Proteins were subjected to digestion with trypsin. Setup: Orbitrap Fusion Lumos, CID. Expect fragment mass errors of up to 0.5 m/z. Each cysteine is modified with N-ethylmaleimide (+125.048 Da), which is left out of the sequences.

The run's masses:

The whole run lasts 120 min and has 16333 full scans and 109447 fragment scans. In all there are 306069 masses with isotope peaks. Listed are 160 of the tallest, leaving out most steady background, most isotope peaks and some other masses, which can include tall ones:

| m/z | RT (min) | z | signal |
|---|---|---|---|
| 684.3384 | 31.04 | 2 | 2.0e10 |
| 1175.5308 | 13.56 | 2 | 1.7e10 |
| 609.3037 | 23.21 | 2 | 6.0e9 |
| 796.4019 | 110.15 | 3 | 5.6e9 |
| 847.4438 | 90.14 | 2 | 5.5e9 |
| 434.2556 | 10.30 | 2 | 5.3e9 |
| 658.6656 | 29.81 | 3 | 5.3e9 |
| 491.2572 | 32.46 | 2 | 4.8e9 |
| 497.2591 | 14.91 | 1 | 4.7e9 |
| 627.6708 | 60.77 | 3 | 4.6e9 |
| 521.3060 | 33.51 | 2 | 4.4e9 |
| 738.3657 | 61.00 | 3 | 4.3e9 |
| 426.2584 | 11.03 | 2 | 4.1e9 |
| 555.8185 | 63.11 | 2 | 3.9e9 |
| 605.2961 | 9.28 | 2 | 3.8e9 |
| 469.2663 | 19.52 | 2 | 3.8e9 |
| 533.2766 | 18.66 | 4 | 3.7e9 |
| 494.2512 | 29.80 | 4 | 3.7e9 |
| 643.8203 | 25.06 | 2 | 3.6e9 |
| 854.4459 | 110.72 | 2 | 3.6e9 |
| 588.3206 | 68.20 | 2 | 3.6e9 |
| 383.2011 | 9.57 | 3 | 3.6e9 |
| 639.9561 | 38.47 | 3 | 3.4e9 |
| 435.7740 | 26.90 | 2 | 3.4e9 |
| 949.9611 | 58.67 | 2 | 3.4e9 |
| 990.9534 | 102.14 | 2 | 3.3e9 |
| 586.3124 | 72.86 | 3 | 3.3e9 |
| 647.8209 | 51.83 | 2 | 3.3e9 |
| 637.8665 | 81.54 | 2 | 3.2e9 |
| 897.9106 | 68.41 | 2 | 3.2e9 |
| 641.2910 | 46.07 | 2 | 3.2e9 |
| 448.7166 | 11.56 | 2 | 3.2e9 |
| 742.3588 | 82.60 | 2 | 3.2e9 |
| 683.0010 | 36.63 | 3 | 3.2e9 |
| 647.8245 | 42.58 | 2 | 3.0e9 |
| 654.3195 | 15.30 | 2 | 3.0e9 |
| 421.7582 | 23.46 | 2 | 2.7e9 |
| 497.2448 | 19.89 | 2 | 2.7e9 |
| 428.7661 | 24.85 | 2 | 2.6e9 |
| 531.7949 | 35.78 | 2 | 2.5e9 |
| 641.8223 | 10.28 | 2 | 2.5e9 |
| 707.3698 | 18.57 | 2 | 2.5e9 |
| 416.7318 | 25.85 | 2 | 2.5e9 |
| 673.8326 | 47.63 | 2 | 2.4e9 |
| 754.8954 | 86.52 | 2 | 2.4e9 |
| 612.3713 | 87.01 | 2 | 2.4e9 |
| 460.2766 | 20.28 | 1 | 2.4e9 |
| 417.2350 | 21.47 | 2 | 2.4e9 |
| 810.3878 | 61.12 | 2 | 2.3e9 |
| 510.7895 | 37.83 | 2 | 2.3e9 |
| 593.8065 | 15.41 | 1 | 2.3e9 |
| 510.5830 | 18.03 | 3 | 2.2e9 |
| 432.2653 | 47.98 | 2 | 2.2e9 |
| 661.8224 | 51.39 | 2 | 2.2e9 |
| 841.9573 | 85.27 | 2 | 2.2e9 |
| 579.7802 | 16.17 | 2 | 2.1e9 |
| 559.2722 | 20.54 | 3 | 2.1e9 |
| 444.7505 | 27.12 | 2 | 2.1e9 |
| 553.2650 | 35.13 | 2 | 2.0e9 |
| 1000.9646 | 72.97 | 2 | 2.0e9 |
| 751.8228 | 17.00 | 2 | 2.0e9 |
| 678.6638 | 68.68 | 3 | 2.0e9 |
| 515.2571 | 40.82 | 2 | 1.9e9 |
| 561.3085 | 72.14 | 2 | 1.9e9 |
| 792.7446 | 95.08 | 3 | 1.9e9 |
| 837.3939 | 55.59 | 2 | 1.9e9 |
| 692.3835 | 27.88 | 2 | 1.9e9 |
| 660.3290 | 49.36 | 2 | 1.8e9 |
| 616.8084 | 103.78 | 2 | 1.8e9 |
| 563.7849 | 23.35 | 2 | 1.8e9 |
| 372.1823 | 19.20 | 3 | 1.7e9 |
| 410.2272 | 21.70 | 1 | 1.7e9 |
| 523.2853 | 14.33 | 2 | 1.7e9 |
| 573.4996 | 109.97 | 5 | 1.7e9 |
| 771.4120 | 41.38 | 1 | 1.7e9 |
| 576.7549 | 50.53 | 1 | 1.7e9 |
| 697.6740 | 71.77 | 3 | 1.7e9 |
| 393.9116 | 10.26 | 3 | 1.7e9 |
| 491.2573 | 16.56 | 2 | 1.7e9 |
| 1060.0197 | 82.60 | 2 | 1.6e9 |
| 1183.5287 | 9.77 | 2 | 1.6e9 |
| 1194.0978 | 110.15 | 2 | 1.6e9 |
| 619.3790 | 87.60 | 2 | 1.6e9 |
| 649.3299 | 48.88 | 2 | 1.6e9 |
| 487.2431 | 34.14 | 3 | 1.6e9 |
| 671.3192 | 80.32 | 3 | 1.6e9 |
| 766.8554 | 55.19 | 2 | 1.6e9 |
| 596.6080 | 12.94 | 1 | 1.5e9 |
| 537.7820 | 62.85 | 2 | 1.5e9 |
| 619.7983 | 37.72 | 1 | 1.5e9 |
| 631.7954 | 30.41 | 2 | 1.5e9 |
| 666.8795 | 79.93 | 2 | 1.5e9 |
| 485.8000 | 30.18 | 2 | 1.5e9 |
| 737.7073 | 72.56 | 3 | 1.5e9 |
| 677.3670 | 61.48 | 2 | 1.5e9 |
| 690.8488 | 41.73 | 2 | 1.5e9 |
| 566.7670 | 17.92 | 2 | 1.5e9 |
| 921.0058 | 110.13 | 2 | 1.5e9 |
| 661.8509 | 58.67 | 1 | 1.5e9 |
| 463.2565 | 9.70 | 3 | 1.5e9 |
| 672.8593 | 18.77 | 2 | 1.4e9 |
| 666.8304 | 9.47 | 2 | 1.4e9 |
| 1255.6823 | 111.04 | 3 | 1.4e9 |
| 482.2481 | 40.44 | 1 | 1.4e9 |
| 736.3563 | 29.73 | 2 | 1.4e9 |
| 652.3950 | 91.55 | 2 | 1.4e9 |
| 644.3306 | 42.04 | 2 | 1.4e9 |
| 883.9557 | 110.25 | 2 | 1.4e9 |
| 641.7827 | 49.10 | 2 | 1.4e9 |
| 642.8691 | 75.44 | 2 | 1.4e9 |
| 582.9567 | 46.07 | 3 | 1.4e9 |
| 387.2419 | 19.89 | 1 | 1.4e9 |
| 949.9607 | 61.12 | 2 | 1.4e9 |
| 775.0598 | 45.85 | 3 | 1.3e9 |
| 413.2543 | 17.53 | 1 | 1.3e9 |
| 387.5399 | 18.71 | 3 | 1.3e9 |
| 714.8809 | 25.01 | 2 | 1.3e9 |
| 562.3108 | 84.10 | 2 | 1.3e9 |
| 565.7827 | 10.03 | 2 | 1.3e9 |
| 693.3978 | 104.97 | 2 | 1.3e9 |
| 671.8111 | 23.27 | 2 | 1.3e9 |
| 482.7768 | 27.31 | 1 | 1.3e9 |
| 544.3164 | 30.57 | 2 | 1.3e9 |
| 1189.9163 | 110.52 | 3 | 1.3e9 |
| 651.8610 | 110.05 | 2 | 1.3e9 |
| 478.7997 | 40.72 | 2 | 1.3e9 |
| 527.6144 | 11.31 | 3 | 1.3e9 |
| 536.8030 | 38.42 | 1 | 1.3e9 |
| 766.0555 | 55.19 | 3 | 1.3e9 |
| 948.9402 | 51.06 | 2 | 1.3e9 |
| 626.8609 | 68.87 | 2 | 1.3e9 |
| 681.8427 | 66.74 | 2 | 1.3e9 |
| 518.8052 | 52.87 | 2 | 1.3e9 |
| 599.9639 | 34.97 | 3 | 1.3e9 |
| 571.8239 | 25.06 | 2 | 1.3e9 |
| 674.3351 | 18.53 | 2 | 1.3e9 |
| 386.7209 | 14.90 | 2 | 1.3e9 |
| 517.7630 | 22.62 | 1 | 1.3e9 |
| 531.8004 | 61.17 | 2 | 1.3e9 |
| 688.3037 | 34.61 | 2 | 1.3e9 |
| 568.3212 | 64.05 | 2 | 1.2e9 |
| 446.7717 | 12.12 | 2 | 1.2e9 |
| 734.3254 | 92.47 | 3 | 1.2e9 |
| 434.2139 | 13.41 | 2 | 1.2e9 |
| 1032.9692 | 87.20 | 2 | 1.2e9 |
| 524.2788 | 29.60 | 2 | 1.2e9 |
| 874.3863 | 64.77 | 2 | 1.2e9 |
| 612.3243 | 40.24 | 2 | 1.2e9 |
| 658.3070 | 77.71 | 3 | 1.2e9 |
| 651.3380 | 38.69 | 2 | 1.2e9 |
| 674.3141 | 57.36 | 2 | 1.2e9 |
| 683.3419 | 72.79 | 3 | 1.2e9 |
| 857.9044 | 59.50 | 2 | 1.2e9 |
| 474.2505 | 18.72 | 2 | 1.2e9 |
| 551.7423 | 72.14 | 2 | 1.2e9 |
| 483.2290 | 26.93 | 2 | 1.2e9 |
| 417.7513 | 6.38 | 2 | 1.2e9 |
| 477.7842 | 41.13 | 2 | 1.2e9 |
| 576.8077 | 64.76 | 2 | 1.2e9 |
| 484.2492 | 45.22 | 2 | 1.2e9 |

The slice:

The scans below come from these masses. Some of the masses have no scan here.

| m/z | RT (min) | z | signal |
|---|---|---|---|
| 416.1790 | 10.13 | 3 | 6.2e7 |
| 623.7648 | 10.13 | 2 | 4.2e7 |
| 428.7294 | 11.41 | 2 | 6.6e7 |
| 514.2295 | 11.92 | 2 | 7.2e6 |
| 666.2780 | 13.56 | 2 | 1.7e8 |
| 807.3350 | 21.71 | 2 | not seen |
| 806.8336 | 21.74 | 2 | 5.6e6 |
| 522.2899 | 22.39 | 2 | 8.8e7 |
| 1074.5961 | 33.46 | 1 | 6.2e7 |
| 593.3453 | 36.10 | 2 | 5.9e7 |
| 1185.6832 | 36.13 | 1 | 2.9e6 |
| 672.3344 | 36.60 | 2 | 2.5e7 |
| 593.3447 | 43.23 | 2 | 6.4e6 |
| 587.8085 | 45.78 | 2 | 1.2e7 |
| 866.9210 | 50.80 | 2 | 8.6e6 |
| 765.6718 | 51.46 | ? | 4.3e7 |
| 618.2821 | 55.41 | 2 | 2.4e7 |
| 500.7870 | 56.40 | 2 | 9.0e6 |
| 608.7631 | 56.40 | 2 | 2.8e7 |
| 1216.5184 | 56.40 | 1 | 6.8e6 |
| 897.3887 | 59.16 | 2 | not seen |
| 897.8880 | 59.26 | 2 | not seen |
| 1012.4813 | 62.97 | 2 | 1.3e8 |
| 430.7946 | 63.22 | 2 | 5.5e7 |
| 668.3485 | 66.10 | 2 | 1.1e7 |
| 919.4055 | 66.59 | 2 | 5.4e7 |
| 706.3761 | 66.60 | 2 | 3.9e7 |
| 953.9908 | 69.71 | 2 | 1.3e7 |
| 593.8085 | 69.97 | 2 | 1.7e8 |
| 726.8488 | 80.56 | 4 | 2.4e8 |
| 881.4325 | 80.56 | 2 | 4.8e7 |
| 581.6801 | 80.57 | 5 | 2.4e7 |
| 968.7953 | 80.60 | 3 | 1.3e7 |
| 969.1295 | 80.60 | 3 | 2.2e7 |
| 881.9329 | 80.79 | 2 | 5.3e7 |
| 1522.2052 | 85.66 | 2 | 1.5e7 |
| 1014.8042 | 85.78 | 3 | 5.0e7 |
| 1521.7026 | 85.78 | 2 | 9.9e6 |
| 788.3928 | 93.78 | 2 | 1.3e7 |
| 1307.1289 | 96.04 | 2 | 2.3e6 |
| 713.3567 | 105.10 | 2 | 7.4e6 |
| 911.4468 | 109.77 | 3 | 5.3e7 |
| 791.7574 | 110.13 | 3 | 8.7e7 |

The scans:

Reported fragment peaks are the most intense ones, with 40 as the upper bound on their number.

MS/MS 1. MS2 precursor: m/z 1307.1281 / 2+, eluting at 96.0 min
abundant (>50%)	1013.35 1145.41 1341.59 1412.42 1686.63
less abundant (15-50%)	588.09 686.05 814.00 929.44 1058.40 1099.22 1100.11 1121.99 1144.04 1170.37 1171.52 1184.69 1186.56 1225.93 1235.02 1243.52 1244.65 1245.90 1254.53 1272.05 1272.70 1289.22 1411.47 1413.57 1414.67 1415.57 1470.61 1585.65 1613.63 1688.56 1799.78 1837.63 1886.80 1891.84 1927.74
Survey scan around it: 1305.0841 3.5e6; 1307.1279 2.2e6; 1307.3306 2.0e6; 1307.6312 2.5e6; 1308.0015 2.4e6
Identified fragments:
- 686.05: y6
- 929.44: y8
- 1058.40: y9
- 1145.41: y10
- 1244.65: y11
- 1341.59: y12
- 1470.61: y13
- 1585.65: y14
- 1686.63: y15
- 1799.78: y16
- 1013.35: y18^2+
- 588.09: b5
- 1272.70: b11
- 1927.74: b17
- 1254.53: b11-H2O
Peptide: MIDVEPEITDEPVSENEPIISEK, probability 99%

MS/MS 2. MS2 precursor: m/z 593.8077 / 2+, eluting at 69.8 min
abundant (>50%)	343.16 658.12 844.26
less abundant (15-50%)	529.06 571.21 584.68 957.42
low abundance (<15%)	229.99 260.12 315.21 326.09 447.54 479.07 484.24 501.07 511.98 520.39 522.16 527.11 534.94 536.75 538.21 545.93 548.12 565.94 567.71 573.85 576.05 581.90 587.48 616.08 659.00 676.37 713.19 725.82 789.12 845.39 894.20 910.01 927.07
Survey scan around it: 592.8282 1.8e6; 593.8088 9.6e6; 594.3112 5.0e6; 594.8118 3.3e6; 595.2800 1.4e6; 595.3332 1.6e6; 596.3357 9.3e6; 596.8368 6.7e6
Identified fragments:
- 260.12: y2
- 571.21: y5
- 658.12: y6
- 844.26: y7
- 957.42: y8
- 479.07: y8^2+
- 536.75: y9^2+
- 229.99: b2
- 343.16: b3
- 529.06: b4
- 616.08: b5
- 713.19: b6
- 326.09: b3-NH3
- 511.98: b4-NH3
- 501.07: a4
- 584.68: parent-H2O^2+
- 659.00: y6 13C
- 845.39: y7 13C
Peptide: NDLWSPDVLK, probability 99%

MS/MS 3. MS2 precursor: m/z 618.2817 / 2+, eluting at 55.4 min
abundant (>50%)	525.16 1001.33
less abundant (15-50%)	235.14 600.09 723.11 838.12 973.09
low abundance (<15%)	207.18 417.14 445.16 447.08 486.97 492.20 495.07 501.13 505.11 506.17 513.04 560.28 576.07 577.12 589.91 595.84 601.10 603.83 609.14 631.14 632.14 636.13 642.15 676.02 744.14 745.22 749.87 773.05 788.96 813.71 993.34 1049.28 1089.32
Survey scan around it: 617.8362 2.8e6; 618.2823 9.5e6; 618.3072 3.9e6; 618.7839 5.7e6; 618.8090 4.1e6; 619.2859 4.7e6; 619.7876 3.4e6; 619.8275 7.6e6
Identified fragments:
- 447.08: y4
- 560.28: y5
- 723.11: y6
- 838.12: y7
- 1001.33: y8
- 501.13: y8^2+
- 235.14: b2
- 513.04: b4
- 676.02: b5
- 788.96: b6
- 1089.32: b9
- 492.20: y8-H2O^2+
- 495.07: b4-H2O
- 207.18: a2
- 609.14: parent-H2O^2+
Peptide: SFYDYINDAK, probability 99%

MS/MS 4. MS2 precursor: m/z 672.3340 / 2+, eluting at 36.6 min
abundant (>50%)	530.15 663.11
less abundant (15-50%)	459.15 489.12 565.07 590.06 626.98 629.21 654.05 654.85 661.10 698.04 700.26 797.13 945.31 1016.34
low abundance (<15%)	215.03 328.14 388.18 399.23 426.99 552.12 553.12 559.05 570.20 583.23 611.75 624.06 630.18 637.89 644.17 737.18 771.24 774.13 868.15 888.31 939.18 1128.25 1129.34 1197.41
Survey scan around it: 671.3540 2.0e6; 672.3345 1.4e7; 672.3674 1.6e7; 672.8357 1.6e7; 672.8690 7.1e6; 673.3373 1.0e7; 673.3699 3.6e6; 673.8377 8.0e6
Identified fragments:
- 388.18: y3
- 459.15: y4
- 530.15: y5
- 629.21: y6
- 700.26: y7
- 771.24: y8
- 565.07: y10^2+
- 644.17: b5
- 426.99: b3-NH3
- 626.98: b5-NH3
- 698.04: b6-NH3
- 797.13: b7-NH3
- 868.15: b8-NH3
- 939.18: b9-NH3
- 663.11: parent-H2O^2+
- 630.18: y6 13C
Peptide: QSCEAAVAAIQK, probability 99%

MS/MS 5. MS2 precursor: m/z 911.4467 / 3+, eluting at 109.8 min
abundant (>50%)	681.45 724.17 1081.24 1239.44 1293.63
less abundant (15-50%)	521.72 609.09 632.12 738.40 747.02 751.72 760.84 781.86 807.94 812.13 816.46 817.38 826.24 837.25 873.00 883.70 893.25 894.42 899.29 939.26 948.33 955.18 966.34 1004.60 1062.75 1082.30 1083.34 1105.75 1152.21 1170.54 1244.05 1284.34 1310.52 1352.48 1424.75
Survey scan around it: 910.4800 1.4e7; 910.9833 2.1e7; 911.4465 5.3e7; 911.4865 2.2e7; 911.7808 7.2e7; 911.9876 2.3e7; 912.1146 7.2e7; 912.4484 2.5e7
Identified fragments:
- 609.09: y5
- 724.17: y6
- 837.25: y7
- 966.34: y8
- 1081.24: y9
- 1239.44: y11
- 1352.48: y12
- 1083.34: b10
- 747.02: b14^2+
- 826.24: b16^2+
- 883.70: b17^2+
- 1004.60: b19^2+
- 1062.75: b20^2+
- 1105.75: b21^2+
- 1170.54: b22^2+
- 1244.05: b23^2+
- 1293.63: b24^2+
- 816.46: y15-H2O^2+
- 632.12: b12-H2O^2+
- 738.40: b14-H2O^2+
- 781.86: b15-H2O^2+
- 817.38: b16-H2O^2+
- 1082.30: y9 13C
Peptide: QVSMHIAAMNPTVLSADELDSEFVK, probability 99%

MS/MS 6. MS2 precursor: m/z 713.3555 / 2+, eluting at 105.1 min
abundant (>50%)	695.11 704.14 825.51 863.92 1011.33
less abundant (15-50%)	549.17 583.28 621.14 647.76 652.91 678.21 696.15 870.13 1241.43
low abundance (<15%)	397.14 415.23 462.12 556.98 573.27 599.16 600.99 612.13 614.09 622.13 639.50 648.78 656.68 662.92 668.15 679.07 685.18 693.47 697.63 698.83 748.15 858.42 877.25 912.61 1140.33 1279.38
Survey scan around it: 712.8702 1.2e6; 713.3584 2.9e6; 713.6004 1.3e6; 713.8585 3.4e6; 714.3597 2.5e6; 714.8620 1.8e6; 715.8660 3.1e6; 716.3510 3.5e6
Identified fragments:
- 462.12: y4
- 549.17: y5
- 678.21: y6
- 825.51: y7
- 1011.33: y8
- 1140.33: y9
- 1241.43: y10
- 621.14: y10^2+
- 656.68: y11^2+
- 748.15: b6
- 877.25: b7
- 1279.38: b11
- 397.14: b4-H2O
- 583.28: b5-H2O
- 704.14: parent-H2O^2+
- 679.07: y6 13C
Peptide: LATEWFESMLAK, probability 99%

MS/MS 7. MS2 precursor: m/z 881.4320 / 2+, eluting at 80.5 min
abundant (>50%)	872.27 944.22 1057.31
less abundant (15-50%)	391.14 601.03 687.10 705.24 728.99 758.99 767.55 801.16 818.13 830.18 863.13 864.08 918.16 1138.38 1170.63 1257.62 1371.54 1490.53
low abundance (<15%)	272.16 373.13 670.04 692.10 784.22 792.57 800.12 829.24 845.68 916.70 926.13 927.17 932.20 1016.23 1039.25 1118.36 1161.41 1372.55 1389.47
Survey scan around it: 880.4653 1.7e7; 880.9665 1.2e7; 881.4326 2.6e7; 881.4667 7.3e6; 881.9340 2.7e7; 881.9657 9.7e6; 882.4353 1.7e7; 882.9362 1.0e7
Identified fragments:
- 272.16: y2
- 373.13: y3
- 601.03: y4
- 728.99: y5
- 830.18: y6
- 944.22: y7
- 1057.31: y8
- 1170.63: y9
- 1257.62: y10
- 1371.54: y11
- 767.55: y12^2+
- 391.14: b3
- 705.24: b6
- 818.13: b7
- 932.20: b8
- 1161.41: b10
- 1389.47: b11
- 1490.53: b12
- 1039.25: y8-H2O
- 687.10: b6-H2O
- 800.12: b7-H2O
- 801.16: b7-NH3
- 1016.23: b9-NH3
- 872.27: parent-H2O^2+
Peptide: NLYNSLLNTQCTPR, probability 99%

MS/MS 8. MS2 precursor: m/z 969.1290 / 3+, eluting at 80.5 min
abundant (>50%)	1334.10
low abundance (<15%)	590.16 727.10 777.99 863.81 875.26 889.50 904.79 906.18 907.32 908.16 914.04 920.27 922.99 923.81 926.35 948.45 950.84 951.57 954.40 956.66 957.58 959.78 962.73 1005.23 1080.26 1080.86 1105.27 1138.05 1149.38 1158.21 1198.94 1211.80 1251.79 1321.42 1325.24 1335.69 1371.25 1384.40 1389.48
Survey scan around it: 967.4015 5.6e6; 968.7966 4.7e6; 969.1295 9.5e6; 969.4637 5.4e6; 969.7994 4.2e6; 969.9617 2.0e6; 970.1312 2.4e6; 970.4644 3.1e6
Identified fragments:
- 1080.86: y18^2+
- 1138.05: y19^2+
- 1211.80: y20^2+
- 1334.10: y22^2+
- 1384.40: y23^2+
- 1158.21: b18^2+
Peptide: HTPFFDNYRPQFYFHTTDVTGSVK selected as M+1, probability 90%

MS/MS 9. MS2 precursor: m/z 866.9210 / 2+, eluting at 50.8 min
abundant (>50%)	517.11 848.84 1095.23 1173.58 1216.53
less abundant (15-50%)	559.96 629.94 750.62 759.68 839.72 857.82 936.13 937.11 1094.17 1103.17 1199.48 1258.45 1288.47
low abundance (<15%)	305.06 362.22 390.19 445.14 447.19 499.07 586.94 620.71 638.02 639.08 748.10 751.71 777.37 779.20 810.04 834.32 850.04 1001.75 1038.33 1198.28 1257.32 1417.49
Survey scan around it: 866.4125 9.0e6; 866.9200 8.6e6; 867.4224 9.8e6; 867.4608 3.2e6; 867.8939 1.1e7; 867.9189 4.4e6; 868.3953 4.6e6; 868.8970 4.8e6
Identified fragments:
- 305.06: y3
- 517.11: y5
- 629.94: y6
- 777.37: y7
- 834.32: y8
- 1173.58: y11
- 1288.47: y12
- 1417.49: y13
- 759.68: y14^2+
- 445.14: b4
- 559.96: b5
- 1103.17: b10
- 1216.53: b11
- 499.07: y5-H2O
- 1198.28: b11-H2O
- 1199.48: b11-NH3
- 857.82: parent-H2O^2+
Peptide: ITTEDPQNGFLPDTGK, probability 99%

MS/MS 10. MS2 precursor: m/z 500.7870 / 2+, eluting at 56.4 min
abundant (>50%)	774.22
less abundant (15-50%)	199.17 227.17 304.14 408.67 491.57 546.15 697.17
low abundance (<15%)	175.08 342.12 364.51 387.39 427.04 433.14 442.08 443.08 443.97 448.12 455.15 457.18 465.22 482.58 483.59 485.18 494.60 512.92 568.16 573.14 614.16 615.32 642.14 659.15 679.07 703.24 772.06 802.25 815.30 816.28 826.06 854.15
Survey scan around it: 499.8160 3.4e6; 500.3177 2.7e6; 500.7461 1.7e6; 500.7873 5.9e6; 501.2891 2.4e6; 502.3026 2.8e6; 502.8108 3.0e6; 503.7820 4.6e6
Identified fragments:
- 175.08: y1
- 304.14: y2
- 433.14: y3
- 546.15: y4
- 659.15: y5
- 774.22: y6
- 227.17: b2
- 342.12: b3
- 455.15: b4
- 568.16: b5
- 697.17: b6
- 642.14: y5-NH3
- 199.17: a2
- 491.57: parent-H2O^2+
Peptide: IIDILEER, probability 50% or IIDLIEER, probability 50%
The sequence fits with Ile and with Leu.

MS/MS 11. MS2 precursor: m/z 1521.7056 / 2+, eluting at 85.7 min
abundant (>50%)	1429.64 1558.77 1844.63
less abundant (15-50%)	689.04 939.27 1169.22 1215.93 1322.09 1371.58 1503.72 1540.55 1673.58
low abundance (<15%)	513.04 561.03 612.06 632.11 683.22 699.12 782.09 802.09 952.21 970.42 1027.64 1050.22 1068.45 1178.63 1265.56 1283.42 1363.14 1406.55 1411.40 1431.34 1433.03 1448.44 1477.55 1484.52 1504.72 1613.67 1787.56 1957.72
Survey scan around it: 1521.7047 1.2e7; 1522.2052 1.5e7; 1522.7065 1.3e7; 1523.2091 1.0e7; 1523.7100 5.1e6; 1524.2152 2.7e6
Identified fragments:
- 561.03: y4
- 632.11: y5
- 689.04: y6
- 802.09: y7
- 939.27: y8
- 1169.22: y10
- 1429.64: y12
- 1558.77: y13
- 1673.58: y14
- 1787.56: y15
- 1844.63: y16
- 1957.72: y17
- 1027.64: y18^2+
- 1215.93: y22^2+
- 1265.56: y23^2+
- 1322.09: y24^2+
- 1371.58: y25^2+
- 513.04: b5
- 612.06: b6
- 699.12: b7
- 1484.52: b15
- 1613.67: b16
- 1448.44: b27^2+
- 1050.22: y9-H2O
- 1411.40: y12-H2O
- 1540.55: y13-H2O
- 782.09: b8-H2O
- 970.42: b10-H2O
- 1068.45: y9 or b11-NH3
Peptide: NADVLVSTTSPLGNDEPYTEHIGACGEK, probability 99%

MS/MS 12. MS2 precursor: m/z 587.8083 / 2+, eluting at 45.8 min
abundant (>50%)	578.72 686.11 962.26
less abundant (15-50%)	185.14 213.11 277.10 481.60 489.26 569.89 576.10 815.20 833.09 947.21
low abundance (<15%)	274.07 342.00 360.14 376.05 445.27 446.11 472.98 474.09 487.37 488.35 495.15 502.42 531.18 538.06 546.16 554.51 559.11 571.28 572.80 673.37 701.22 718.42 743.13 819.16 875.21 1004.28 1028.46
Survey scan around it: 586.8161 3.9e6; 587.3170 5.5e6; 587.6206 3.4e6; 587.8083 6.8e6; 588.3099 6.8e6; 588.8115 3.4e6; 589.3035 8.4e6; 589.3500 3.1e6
Identified fragments:
- 489.26: y4
- 962.26: y8
- 481.60: y8^2+
- 531.18: y9^2+
- 213.11: b2
- 571.28: b5
- 686.11: b6
- 1028.46: b9
- 701.22: y6-NH3
- 185.14: a2
- 342.00: b3-H2O or y3-H2O
- 815.20: y7 or b7
- 578.72: parent-H2O^2+
Peptide: IVFPNDENVK, probability 99%

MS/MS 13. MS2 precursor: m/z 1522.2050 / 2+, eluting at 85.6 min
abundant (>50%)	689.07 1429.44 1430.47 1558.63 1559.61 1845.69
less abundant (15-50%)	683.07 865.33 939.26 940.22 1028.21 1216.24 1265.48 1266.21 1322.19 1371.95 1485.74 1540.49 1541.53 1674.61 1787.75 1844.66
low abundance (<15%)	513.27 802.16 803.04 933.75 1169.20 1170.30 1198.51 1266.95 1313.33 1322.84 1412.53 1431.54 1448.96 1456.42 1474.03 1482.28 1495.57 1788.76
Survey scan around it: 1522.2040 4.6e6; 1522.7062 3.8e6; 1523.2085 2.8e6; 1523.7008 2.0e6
Identified fragments:
- 689.07: y6
- 802.16: y7
- 939.26: y8
- 1169.20: y10
- 1429.44: y12
- 1558.63: y13
- 1787.75: y15
- 1844.66: y16
- 1028.21: y18^2+
- 1216.24: y22^2+
- 1265.48: y23^2+
- 1322.19: y24^2+
- 1371.95: y25^2+
- 513.27: b5
- 1198.51: b12
- 1412.53: y12-NH3
- 1540.49: y13-H2O
- 1170.30: a12
- 940.22: y8 13C
- 1430.47: y12 13C
- 1559.61: y13 13C
- 1788.76: y15 13C
Peptide: NADVLVSTTSPLGNDEPYTEHIGACGEK selected as M+1, probability 98%

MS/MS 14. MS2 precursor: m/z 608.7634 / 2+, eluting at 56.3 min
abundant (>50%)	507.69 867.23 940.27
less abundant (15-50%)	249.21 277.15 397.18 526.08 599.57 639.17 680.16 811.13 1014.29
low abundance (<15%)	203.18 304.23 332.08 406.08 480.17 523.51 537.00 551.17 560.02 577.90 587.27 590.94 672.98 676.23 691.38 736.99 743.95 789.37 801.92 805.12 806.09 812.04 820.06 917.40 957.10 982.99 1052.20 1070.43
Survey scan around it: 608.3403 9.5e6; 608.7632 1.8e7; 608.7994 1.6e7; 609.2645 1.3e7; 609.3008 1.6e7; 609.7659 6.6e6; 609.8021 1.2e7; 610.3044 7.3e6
Identified fragments:
- 397.18: y3
- 526.08: y4
- 639.17: y5
- 867.23: y6
- 1014.29: y7
- 507.69: y7^2+
- 551.17: y8^2+
- 577.90: b4
- 820.06: b6
- 1070.43: b8
- 332.08: b3-H2O
- 560.02: b4-H2O
- 672.98: b5-H2O
- 1052.20: b8-H2O
- 599.57: parent-H2O^2+
Peptide: DSFCLEYSK, probability 99%

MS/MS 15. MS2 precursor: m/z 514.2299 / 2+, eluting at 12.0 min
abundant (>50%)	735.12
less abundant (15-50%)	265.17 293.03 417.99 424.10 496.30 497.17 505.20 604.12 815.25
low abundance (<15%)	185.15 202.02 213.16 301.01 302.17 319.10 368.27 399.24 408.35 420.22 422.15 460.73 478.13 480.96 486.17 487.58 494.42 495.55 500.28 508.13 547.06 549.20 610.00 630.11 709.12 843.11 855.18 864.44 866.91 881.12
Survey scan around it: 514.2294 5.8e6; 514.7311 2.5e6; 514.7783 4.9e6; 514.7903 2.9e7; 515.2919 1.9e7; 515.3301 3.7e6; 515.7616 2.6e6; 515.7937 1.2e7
Identified fragments:
- 319.10: y3
- 417.99: y4
- 547.06: y5
- 604.12: y6
- 735.12: y7
- 368.27: y7^2+
- 864.44: y8
- 293.03: b2
- 424.10: b3
- 480.96: b4
- 610.00: b5
- 709.12: b6
- 301.01: y3-H2O
- 302.17: y3-NH3
- 265.17: a2 or y5-H2O^2+
- 505.20: parent-H2O^2+
Peptide: YEMGEVSGR, probability 99%

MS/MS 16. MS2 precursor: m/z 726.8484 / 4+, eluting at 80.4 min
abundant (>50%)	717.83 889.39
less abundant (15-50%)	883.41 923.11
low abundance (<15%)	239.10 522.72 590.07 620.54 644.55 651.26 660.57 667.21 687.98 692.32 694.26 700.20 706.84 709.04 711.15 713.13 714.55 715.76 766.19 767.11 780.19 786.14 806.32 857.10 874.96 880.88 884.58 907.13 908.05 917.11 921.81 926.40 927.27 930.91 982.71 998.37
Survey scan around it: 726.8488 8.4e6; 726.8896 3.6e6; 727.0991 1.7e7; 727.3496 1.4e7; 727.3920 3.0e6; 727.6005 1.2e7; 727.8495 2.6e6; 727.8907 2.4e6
Identified fragments:
- 806.32: y8
- 522.72: y10^2+
- 923.11: y23^3+
- 239.10: b2
- 930.91: b14^2+
- 883.41: y22-H2O^3+
- 921.81: b14-H2O^2+
- 889.39: y22^3+ or y9-H2O
Peptide: HTPFFDNYRPQFYFHTTDVTGSVK, probability 90%

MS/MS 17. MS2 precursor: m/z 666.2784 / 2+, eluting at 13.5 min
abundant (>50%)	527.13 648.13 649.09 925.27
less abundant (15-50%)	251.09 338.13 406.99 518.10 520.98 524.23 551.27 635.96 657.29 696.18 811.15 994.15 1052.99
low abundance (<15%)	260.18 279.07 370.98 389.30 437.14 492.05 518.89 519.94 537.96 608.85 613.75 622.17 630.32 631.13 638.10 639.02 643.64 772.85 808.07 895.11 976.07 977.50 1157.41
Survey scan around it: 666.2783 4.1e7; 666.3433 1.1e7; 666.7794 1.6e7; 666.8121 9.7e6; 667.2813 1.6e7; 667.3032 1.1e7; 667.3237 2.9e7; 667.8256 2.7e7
Identified fragments:
- 338.13: y2
- 437.14: y3
- 524.23: y4
- 696.18: y6
- 811.15: y7
- 925.27: y8
- 527.13: y9^2+
- 608.85: y10^2+
- 279.07: b2
- 406.99: b3
- 520.98: b4
- 635.96: b5
- 808.07: b7
- 895.11: b8
- 994.15: b9
- 1157.41: b10
- 622.17: y5-NH3
- 518.10: y9-H2O^2+
- 976.07: b9-H2O
- 251.09: a2
- 657.29: parent-H2O^2+
Peptide: N(+0.98)YQNDGDSVYR, probability 98%

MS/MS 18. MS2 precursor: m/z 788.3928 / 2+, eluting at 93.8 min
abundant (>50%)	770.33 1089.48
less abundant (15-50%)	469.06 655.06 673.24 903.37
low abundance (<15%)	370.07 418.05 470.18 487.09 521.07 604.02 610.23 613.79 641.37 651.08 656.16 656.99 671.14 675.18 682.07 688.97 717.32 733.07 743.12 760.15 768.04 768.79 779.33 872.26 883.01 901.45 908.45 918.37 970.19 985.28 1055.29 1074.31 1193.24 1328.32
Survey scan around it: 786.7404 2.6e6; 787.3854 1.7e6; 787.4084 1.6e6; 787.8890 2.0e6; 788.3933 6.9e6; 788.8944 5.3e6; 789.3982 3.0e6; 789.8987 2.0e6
Identified fragments:
- 418.05: y4
- 604.02: y5
- 675.18: y6
- 903.37: y8
- 1089.48: y9
- 487.09: b5
- 673.24: b6
- 901.45: b8
- 1328.32: b12
- 370.07: b4-H2O
- 469.06: b5-H2O
- 655.06: b6-H2O
- 768.04: b7-H2O
- 779.33: parent-H2O^2+
Peptide: EGSNVWLDAWAVTK, probability 90%

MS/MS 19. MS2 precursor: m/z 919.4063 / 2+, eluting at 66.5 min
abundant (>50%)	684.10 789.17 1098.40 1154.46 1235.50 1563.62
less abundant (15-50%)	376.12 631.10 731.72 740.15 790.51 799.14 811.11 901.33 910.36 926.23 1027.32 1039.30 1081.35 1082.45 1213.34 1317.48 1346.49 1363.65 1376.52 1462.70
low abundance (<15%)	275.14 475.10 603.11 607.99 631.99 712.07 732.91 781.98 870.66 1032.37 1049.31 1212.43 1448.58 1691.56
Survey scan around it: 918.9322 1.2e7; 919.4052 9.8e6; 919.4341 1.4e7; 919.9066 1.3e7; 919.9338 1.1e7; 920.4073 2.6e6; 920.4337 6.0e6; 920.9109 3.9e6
Identified fragments:
- 275.14: y2
- 684.10: y5
- 799.14: y6
- 1027.32: y8
- 1098.40: y9
- 1235.50: y10
- 1363.65: y11
- 1462.70: y12
- 731.72: y12^2+
- 789.17: y13^2+
- 870.66: y14^2+
- 376.12: b3
- 475.10: b4
- 603.11: b5
- 740.15: b6
- 811.11: b7
- 926.23: b8
- 1039.30: b9
- 1154.46: b10
- 1317.48: b11
- 1448.58: b12
- 1563.62: b13
- 1691.56: b14
- 1081.35: y9-NH3
- 1346.49: y11-NH3
- 712.07: a6
- 910.36: parent-H2O^2+
Peptide: PYDVQHADIDYMDQK, probability 99%

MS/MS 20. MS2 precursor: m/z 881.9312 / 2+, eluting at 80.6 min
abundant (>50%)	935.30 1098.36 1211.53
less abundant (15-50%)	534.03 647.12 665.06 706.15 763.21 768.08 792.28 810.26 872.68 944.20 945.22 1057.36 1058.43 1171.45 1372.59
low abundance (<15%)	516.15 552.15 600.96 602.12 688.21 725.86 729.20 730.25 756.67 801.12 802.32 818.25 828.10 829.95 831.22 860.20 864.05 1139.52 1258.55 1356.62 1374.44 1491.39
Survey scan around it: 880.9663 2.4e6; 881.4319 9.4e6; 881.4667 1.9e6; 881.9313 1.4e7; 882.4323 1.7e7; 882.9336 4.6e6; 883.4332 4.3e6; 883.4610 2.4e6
Identified fragments:
- 729.20: y5
- 945.22: y7
- 1058.43: y8
- 1171.45: y9
- 1258.55: y10
- 818.25: b7
- 688.21: b6-NH3
- 1372.59: y11 or b11-H2O
- 872.68: parent-H2O^2+
Peptide: NLYNSLLN(+0.98)TQCTPR, probability 40% or NLYNSLLNTQ(+0.98)CTPR, probability 35% or something else, probability 25%

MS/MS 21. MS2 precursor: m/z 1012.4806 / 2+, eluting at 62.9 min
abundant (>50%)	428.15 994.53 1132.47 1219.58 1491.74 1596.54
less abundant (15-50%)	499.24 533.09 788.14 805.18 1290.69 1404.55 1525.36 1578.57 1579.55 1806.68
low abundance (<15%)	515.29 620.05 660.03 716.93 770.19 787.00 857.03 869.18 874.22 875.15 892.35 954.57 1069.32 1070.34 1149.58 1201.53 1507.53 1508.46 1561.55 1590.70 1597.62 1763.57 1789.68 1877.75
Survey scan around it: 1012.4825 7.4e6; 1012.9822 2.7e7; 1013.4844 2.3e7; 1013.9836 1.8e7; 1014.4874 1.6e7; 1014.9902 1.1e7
Identified fragments: none
Peptide: no peptide assigned

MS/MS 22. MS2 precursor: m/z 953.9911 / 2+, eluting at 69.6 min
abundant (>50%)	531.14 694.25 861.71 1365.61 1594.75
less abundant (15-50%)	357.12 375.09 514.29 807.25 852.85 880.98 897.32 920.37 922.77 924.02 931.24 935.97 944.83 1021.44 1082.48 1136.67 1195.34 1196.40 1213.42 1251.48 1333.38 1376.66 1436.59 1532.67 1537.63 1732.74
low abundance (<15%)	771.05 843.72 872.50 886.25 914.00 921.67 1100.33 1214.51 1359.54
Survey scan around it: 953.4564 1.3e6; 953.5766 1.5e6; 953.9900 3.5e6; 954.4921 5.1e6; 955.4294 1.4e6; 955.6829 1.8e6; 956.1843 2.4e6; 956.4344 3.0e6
Identified fragments:
- 375.09: y3
- 531.14: y5
- 694.25: y6
- 807.25: y7
- 920.37: y8
- 1021.44: y9
- 1136.67: y10
- 1251.48: y11
- 1365.61: y12
- 1436.59: y13
- 1537.63: y14
- 1594.75: y15
- 861.71: y16^2+
- 897.32: y17^2+
- 886.25: b9
- 1100.33: b11
- 1213.42: b12
- 1376.66: b13
- 1532.67: b15
- 357.12: y3-H2O
- 852.85: y16-H2O^2+
- 1082.48: b11-H2O
- 1359.54: b13-NH3
- 1732.74: a17
- 514.29: a6 or y5-NH3
- 944.83: parent-H2O^2+
- 1214.51: b12 13C
Peptide: IAQGTANDDTLLYGVEVK, probability 99%

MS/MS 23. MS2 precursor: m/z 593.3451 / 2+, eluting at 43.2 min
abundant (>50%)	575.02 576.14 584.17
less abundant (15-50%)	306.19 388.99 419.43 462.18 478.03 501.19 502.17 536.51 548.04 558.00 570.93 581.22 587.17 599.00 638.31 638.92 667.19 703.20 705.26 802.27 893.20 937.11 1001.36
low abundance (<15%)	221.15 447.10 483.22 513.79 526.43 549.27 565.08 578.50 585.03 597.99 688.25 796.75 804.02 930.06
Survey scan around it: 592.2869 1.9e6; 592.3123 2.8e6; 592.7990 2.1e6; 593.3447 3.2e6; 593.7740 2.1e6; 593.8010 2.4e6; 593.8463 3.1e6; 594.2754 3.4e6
Identified fragments:
- 703.20: y7
- 802.27: y8
- 1001.36: y10
- 501.19: y10^2+
- 483.22: b5
Peptide: IAAQVTEVVGAK, probability 99%

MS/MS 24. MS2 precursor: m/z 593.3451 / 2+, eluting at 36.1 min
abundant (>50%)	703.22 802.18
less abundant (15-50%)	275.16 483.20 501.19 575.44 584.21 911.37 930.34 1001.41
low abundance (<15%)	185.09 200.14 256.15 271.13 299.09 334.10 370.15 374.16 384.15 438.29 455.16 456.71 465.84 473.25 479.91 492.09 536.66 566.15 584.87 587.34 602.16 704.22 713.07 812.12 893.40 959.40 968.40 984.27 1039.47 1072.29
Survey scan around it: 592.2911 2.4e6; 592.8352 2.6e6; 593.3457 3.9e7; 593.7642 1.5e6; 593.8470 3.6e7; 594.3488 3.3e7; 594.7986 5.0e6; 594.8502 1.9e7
Same precursor as scan 23, but 7 min earlier. Shared peaks include scan 23's b5, y7, y8, y10 and y10^2+.
Identified fragments:
- 275.16: y3
- 374.16: y4
- 473.25: y5
- 602.16: y6
- 703.22: y7
- 802.18: y8
- 930.34: y9
- 465.84: y9^2+
- 1001.41: y10
- 501.19: y10^2+
- 1072.29: y11
- 536.66: y11^2+
- 185.09: b2
- 256.15: b3
- 384.15: b4
- 483.20: b5
- 713.07: b7
- 911.37: b9
- 968.40: b10
- 1039.47: b11
- 200.14: y2-H2O
- 984.27: y10-NH3
- 566.15: b6-H2O
- 893.40: b9-H2O
- 704.22: y7 13C
Peptide: IAAQVTEVVGAK, probability 99%

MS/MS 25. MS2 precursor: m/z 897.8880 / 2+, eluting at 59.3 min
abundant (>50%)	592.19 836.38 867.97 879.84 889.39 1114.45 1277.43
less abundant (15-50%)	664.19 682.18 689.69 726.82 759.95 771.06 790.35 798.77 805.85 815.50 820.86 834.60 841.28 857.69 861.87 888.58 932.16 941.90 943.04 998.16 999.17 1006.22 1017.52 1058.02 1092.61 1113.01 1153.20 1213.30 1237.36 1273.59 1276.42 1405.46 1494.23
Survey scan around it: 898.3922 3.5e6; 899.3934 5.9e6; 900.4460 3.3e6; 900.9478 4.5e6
Identified fragments:
- 592.19: y6
- 1276.42: y12
- 790.35: y15^2+
- 998.16: y10 or b9-H2O
Peptide: LTDGMYDYGSVAMAGDK selected as M+1, probability 75% or something else, probability 25%

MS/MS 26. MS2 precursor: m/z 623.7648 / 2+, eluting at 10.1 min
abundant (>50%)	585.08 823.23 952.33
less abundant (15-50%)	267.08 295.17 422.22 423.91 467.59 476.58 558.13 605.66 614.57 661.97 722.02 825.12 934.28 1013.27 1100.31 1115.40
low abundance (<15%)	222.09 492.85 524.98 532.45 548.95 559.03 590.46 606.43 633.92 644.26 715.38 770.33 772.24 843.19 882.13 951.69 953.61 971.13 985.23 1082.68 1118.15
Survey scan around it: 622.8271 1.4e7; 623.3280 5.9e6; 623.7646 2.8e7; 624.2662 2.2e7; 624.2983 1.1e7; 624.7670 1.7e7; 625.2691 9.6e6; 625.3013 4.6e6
Identified fragments:
- 422.22: y4
- 585.08: y5
- 722.02: y6
- 823.23: y7
- 952.33: y8
- 476.58: y8^2+
- 1115.40: y9
- 558.13: y9^2+
- 295.17: b2
- 423.91: b3
- 524.98: b4
- 661.97: b5
- 825.12: b6
- 882.13: b7
- 1013.27: b8
- 1100.31: b9
- 934.28: y8-H2O
- 467.59: y8-H2O^2+
- 644.26: b5-H2O
- 267.08: a2
- 985.23: a8
- 614.57: parent-H2O^2+
Peptide: MYETHYGMSK, probability 99%

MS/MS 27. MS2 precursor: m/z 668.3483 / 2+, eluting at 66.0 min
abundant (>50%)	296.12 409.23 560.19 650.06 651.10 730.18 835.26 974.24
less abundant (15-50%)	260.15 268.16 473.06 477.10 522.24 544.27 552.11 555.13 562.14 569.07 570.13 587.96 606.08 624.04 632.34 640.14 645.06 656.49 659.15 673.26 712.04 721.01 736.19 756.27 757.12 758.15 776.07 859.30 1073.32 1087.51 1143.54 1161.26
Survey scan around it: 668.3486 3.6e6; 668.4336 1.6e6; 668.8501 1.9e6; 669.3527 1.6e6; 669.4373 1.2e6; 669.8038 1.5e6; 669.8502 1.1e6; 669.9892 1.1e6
Identified fragments:
- 473.06: y4
- 560.19: y5
- 673.26: y6
- 730.18: y7
- 859.30: y8
- 974.24: y9
- 1087.51: y10
- 544.27: y10^2+
- 477.10: b4
- 606.08: b5
- 776.07: b7
- 1161.26: b11
- 587.96: b5-H2O
- 645.06: b6-H2O
- 659.15: parent-H2O^2+
Peptide: FTLDEGLSQAVR, probability 99%

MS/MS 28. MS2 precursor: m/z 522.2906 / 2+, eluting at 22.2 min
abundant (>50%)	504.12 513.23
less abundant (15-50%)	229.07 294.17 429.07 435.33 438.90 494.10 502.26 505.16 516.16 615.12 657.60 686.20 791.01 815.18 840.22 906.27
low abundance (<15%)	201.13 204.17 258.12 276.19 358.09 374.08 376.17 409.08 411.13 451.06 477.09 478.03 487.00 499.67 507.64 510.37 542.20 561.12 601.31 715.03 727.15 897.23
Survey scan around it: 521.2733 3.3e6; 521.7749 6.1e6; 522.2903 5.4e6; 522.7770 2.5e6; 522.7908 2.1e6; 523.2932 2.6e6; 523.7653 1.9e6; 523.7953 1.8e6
Identified fragments:
- 204.17: y2
- 374.08: y4
- 502.26: y5
- 615.12: y6
- 686.20: y7
- 358.09: b3
- 429.07: b4
- 542.20: b5
- 840.22: b8
- 897.23: b9
- 411.13: b4-H2O
- 513.23: parent-H2O^2+
Peptide: IEDAIKAVGQ, probability 95%

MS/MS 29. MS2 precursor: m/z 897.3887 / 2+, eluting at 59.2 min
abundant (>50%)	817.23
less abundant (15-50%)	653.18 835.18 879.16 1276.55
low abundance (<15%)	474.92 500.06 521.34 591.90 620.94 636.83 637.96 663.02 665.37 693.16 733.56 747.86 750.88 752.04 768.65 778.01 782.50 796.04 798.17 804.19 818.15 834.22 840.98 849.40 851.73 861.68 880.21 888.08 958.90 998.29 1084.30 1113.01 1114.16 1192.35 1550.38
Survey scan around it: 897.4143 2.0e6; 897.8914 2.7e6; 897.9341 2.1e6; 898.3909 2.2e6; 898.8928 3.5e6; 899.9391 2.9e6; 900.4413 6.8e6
Identified fragments:
- 591.90: y6
- 835.18: y9
- 998.29: y10
- 1113.01: y11
- 1276.55: y12
- 796.04: b7
- 817.23: y9-H2O
- 500.06: b5-H2O
- 663.02: b6-H2O
- 653.18: a6
- 778.01: b7-H2O or y8
- 888.08: parent-H2O^2+
- 1114.16: y11 13C
Peptide: LTDGMYDYGSVAMAGDK, probability 99%

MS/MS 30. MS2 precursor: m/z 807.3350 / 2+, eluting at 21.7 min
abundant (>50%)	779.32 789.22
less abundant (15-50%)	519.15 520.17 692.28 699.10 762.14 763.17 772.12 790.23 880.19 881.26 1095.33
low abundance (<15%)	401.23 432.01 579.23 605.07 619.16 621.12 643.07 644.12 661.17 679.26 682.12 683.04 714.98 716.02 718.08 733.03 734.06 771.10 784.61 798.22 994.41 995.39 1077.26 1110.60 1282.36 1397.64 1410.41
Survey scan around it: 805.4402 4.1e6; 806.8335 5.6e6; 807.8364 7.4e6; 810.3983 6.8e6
Identified fragments:
- 519.15: y5
- 682.12: y6
- 880.19: y8
- 995.39: y9
- 1110.60: y10
- 1282.36: y12
- 1397.64: y13
- 699.10: y13^2+
- 619.16: b6
- 1095.33: b10
- 1410.41: b13
- 716.02: b7-H2O
- 1077.26: b10-H2O
- 798.22: parent-H2O^2+
Peptide: SEDGDDN(+0.98)PTYSLDGK, probability 45% or SEDGDDNPTYSLDGK selected as M+1, probability 40%
Deamidation and a 13C precursor both add about 1 Da.

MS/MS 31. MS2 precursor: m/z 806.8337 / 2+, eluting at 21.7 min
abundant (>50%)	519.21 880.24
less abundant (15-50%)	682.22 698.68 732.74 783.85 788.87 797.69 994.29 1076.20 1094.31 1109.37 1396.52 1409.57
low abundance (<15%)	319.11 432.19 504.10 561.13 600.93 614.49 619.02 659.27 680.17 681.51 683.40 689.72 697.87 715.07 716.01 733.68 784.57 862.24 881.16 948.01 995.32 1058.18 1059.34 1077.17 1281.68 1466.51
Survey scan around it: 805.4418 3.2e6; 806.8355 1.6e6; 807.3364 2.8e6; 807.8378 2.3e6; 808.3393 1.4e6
Identified fragments:
- 319.11: y3
- 432.19: y4
- 519.21: y5
- 682.22: y6
- 880.24: y8
- 994.29: y9
- 1109.37: y10
- 1281.68: y12
- 1396.52: y13
- 698.68: y13^2+
- 504.10: b5
- 619.02: b6
- 1094.31: b10
- 1409.57: b13
- 1466.51: b14
- 862.24: y8-H2O
- 689.72: y13-H2O^2+
- 600.93: b6-H2O
- 715.07: b7-H2O
- 716.01: b7-NH3
- 1076.20: b10-H2O
- 797.69: parent-H2O^2+
- 683.40: y6 13C
- 881.16: y8 13C
- 995.32: y9 13C
Peptide: SEDGDDNPTYSLDGK, probability 99%

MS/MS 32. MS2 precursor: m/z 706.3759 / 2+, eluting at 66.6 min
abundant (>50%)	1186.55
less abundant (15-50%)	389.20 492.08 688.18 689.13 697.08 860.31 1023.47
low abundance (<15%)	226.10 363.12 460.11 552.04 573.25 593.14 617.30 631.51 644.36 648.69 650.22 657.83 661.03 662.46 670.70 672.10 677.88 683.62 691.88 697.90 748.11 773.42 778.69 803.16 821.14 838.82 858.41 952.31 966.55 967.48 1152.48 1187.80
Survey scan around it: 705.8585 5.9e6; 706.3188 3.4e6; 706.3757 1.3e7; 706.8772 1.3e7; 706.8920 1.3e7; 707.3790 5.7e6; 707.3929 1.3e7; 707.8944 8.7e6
Identified fragments:
- 460.11: y4
- 573.25: y5
- 773.42: y7
- 860.31: y8
- 1023.47: y9
- 1186.55: y10
- 657.83: y11^2+
- 226.10: b2
- 552.04: b4
- 952.31: b8
- 1152.48: b10
- 389.20: y3 or b3
- 697.08: parent-H2O^2+
Peptide: PQYYSTVIAEIK, probability 99%

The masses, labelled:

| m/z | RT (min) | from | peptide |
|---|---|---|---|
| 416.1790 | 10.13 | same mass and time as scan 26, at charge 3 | MYETHYGMSK |
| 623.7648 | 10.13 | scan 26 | MYETHYGMSK |
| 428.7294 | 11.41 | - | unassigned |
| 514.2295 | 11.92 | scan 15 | YEMGEVSGR |
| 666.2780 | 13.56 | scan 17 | N(+0.98)YQNDGDSVYR |
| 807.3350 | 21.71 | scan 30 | SEDGDDN(+0.98)PTYSLDGK (uncertain) |
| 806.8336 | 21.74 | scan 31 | SEDGDDNPTYSLDGK |
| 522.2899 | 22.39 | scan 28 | IEDAIKAVGQ |
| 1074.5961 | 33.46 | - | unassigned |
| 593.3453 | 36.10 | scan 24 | IAAQVTEVVGAK |
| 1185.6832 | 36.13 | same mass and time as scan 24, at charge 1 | IAAQVTEVVGAK |
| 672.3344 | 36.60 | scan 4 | QSCEAAVAAIQK |
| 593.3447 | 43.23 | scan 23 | IAAQVTEVVGAK |
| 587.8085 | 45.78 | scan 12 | IVFPNDENVK |
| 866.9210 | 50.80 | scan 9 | ITTEDPQNGFLPDTGK |
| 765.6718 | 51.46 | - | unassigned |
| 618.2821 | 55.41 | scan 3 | SFYDYINDAK |
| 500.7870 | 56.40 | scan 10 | IIDILEER (I or L uncertain) |
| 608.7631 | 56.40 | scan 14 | DSFCLEYSK |
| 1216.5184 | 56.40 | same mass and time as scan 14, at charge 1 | DSFCLEYSK |
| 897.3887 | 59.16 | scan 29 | LTDGMYDYGSVAMAGDK |
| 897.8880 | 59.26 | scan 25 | LTDGMYDYGSVAMAGDK selected as M+1 (uncertain) |
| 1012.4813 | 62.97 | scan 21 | unassigned |
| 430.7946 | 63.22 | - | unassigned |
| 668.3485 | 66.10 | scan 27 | FTLDEGLSQAVR |
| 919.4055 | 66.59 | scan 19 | PYDVQHADIDYMDQK |
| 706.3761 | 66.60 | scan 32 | PQYYSTVIAEIK |
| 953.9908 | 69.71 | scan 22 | IAQGTANDDTLLYGVEVK |
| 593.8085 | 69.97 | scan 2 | NDLWSPDVLK |
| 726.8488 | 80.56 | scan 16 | HTPFFDNYRPQFYFHTTDVTGSVK |
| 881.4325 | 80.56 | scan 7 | NLYNSLLNTQCTPR |
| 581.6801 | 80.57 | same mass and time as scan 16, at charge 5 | HTPFFDNYRPQFYFHTTDVTGSVK |
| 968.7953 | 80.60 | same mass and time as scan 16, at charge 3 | HTPFFDNYRPQFYFHTTDVTGSVK |
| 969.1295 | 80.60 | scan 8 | HTPFFDNYRPQFYFHTTDVTGSVK selected as M+1 |
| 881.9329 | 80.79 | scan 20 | NLYNSLLN(+0.98)TQCTPR (only a guess) |
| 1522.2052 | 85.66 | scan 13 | NADVLVSTTSPLGNDEPYTEHIGACGEK selected as M+1 |
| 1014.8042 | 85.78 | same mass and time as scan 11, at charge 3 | NADVLVSTTSPLGNDEPYTEHIGACGEK |
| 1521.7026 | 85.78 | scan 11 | NADVLVSTTSPLGNDEPYTEHIGACGEK |
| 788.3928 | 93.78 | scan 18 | EGSNVWLDAWAVTK |
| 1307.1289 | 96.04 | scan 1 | MIDVEPEITDEPVSENEPIISEK |
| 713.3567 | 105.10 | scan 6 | LATEWFESMLAK |
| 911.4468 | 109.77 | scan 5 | QVSMHIAAMNPTVLSADELDSEFVK |
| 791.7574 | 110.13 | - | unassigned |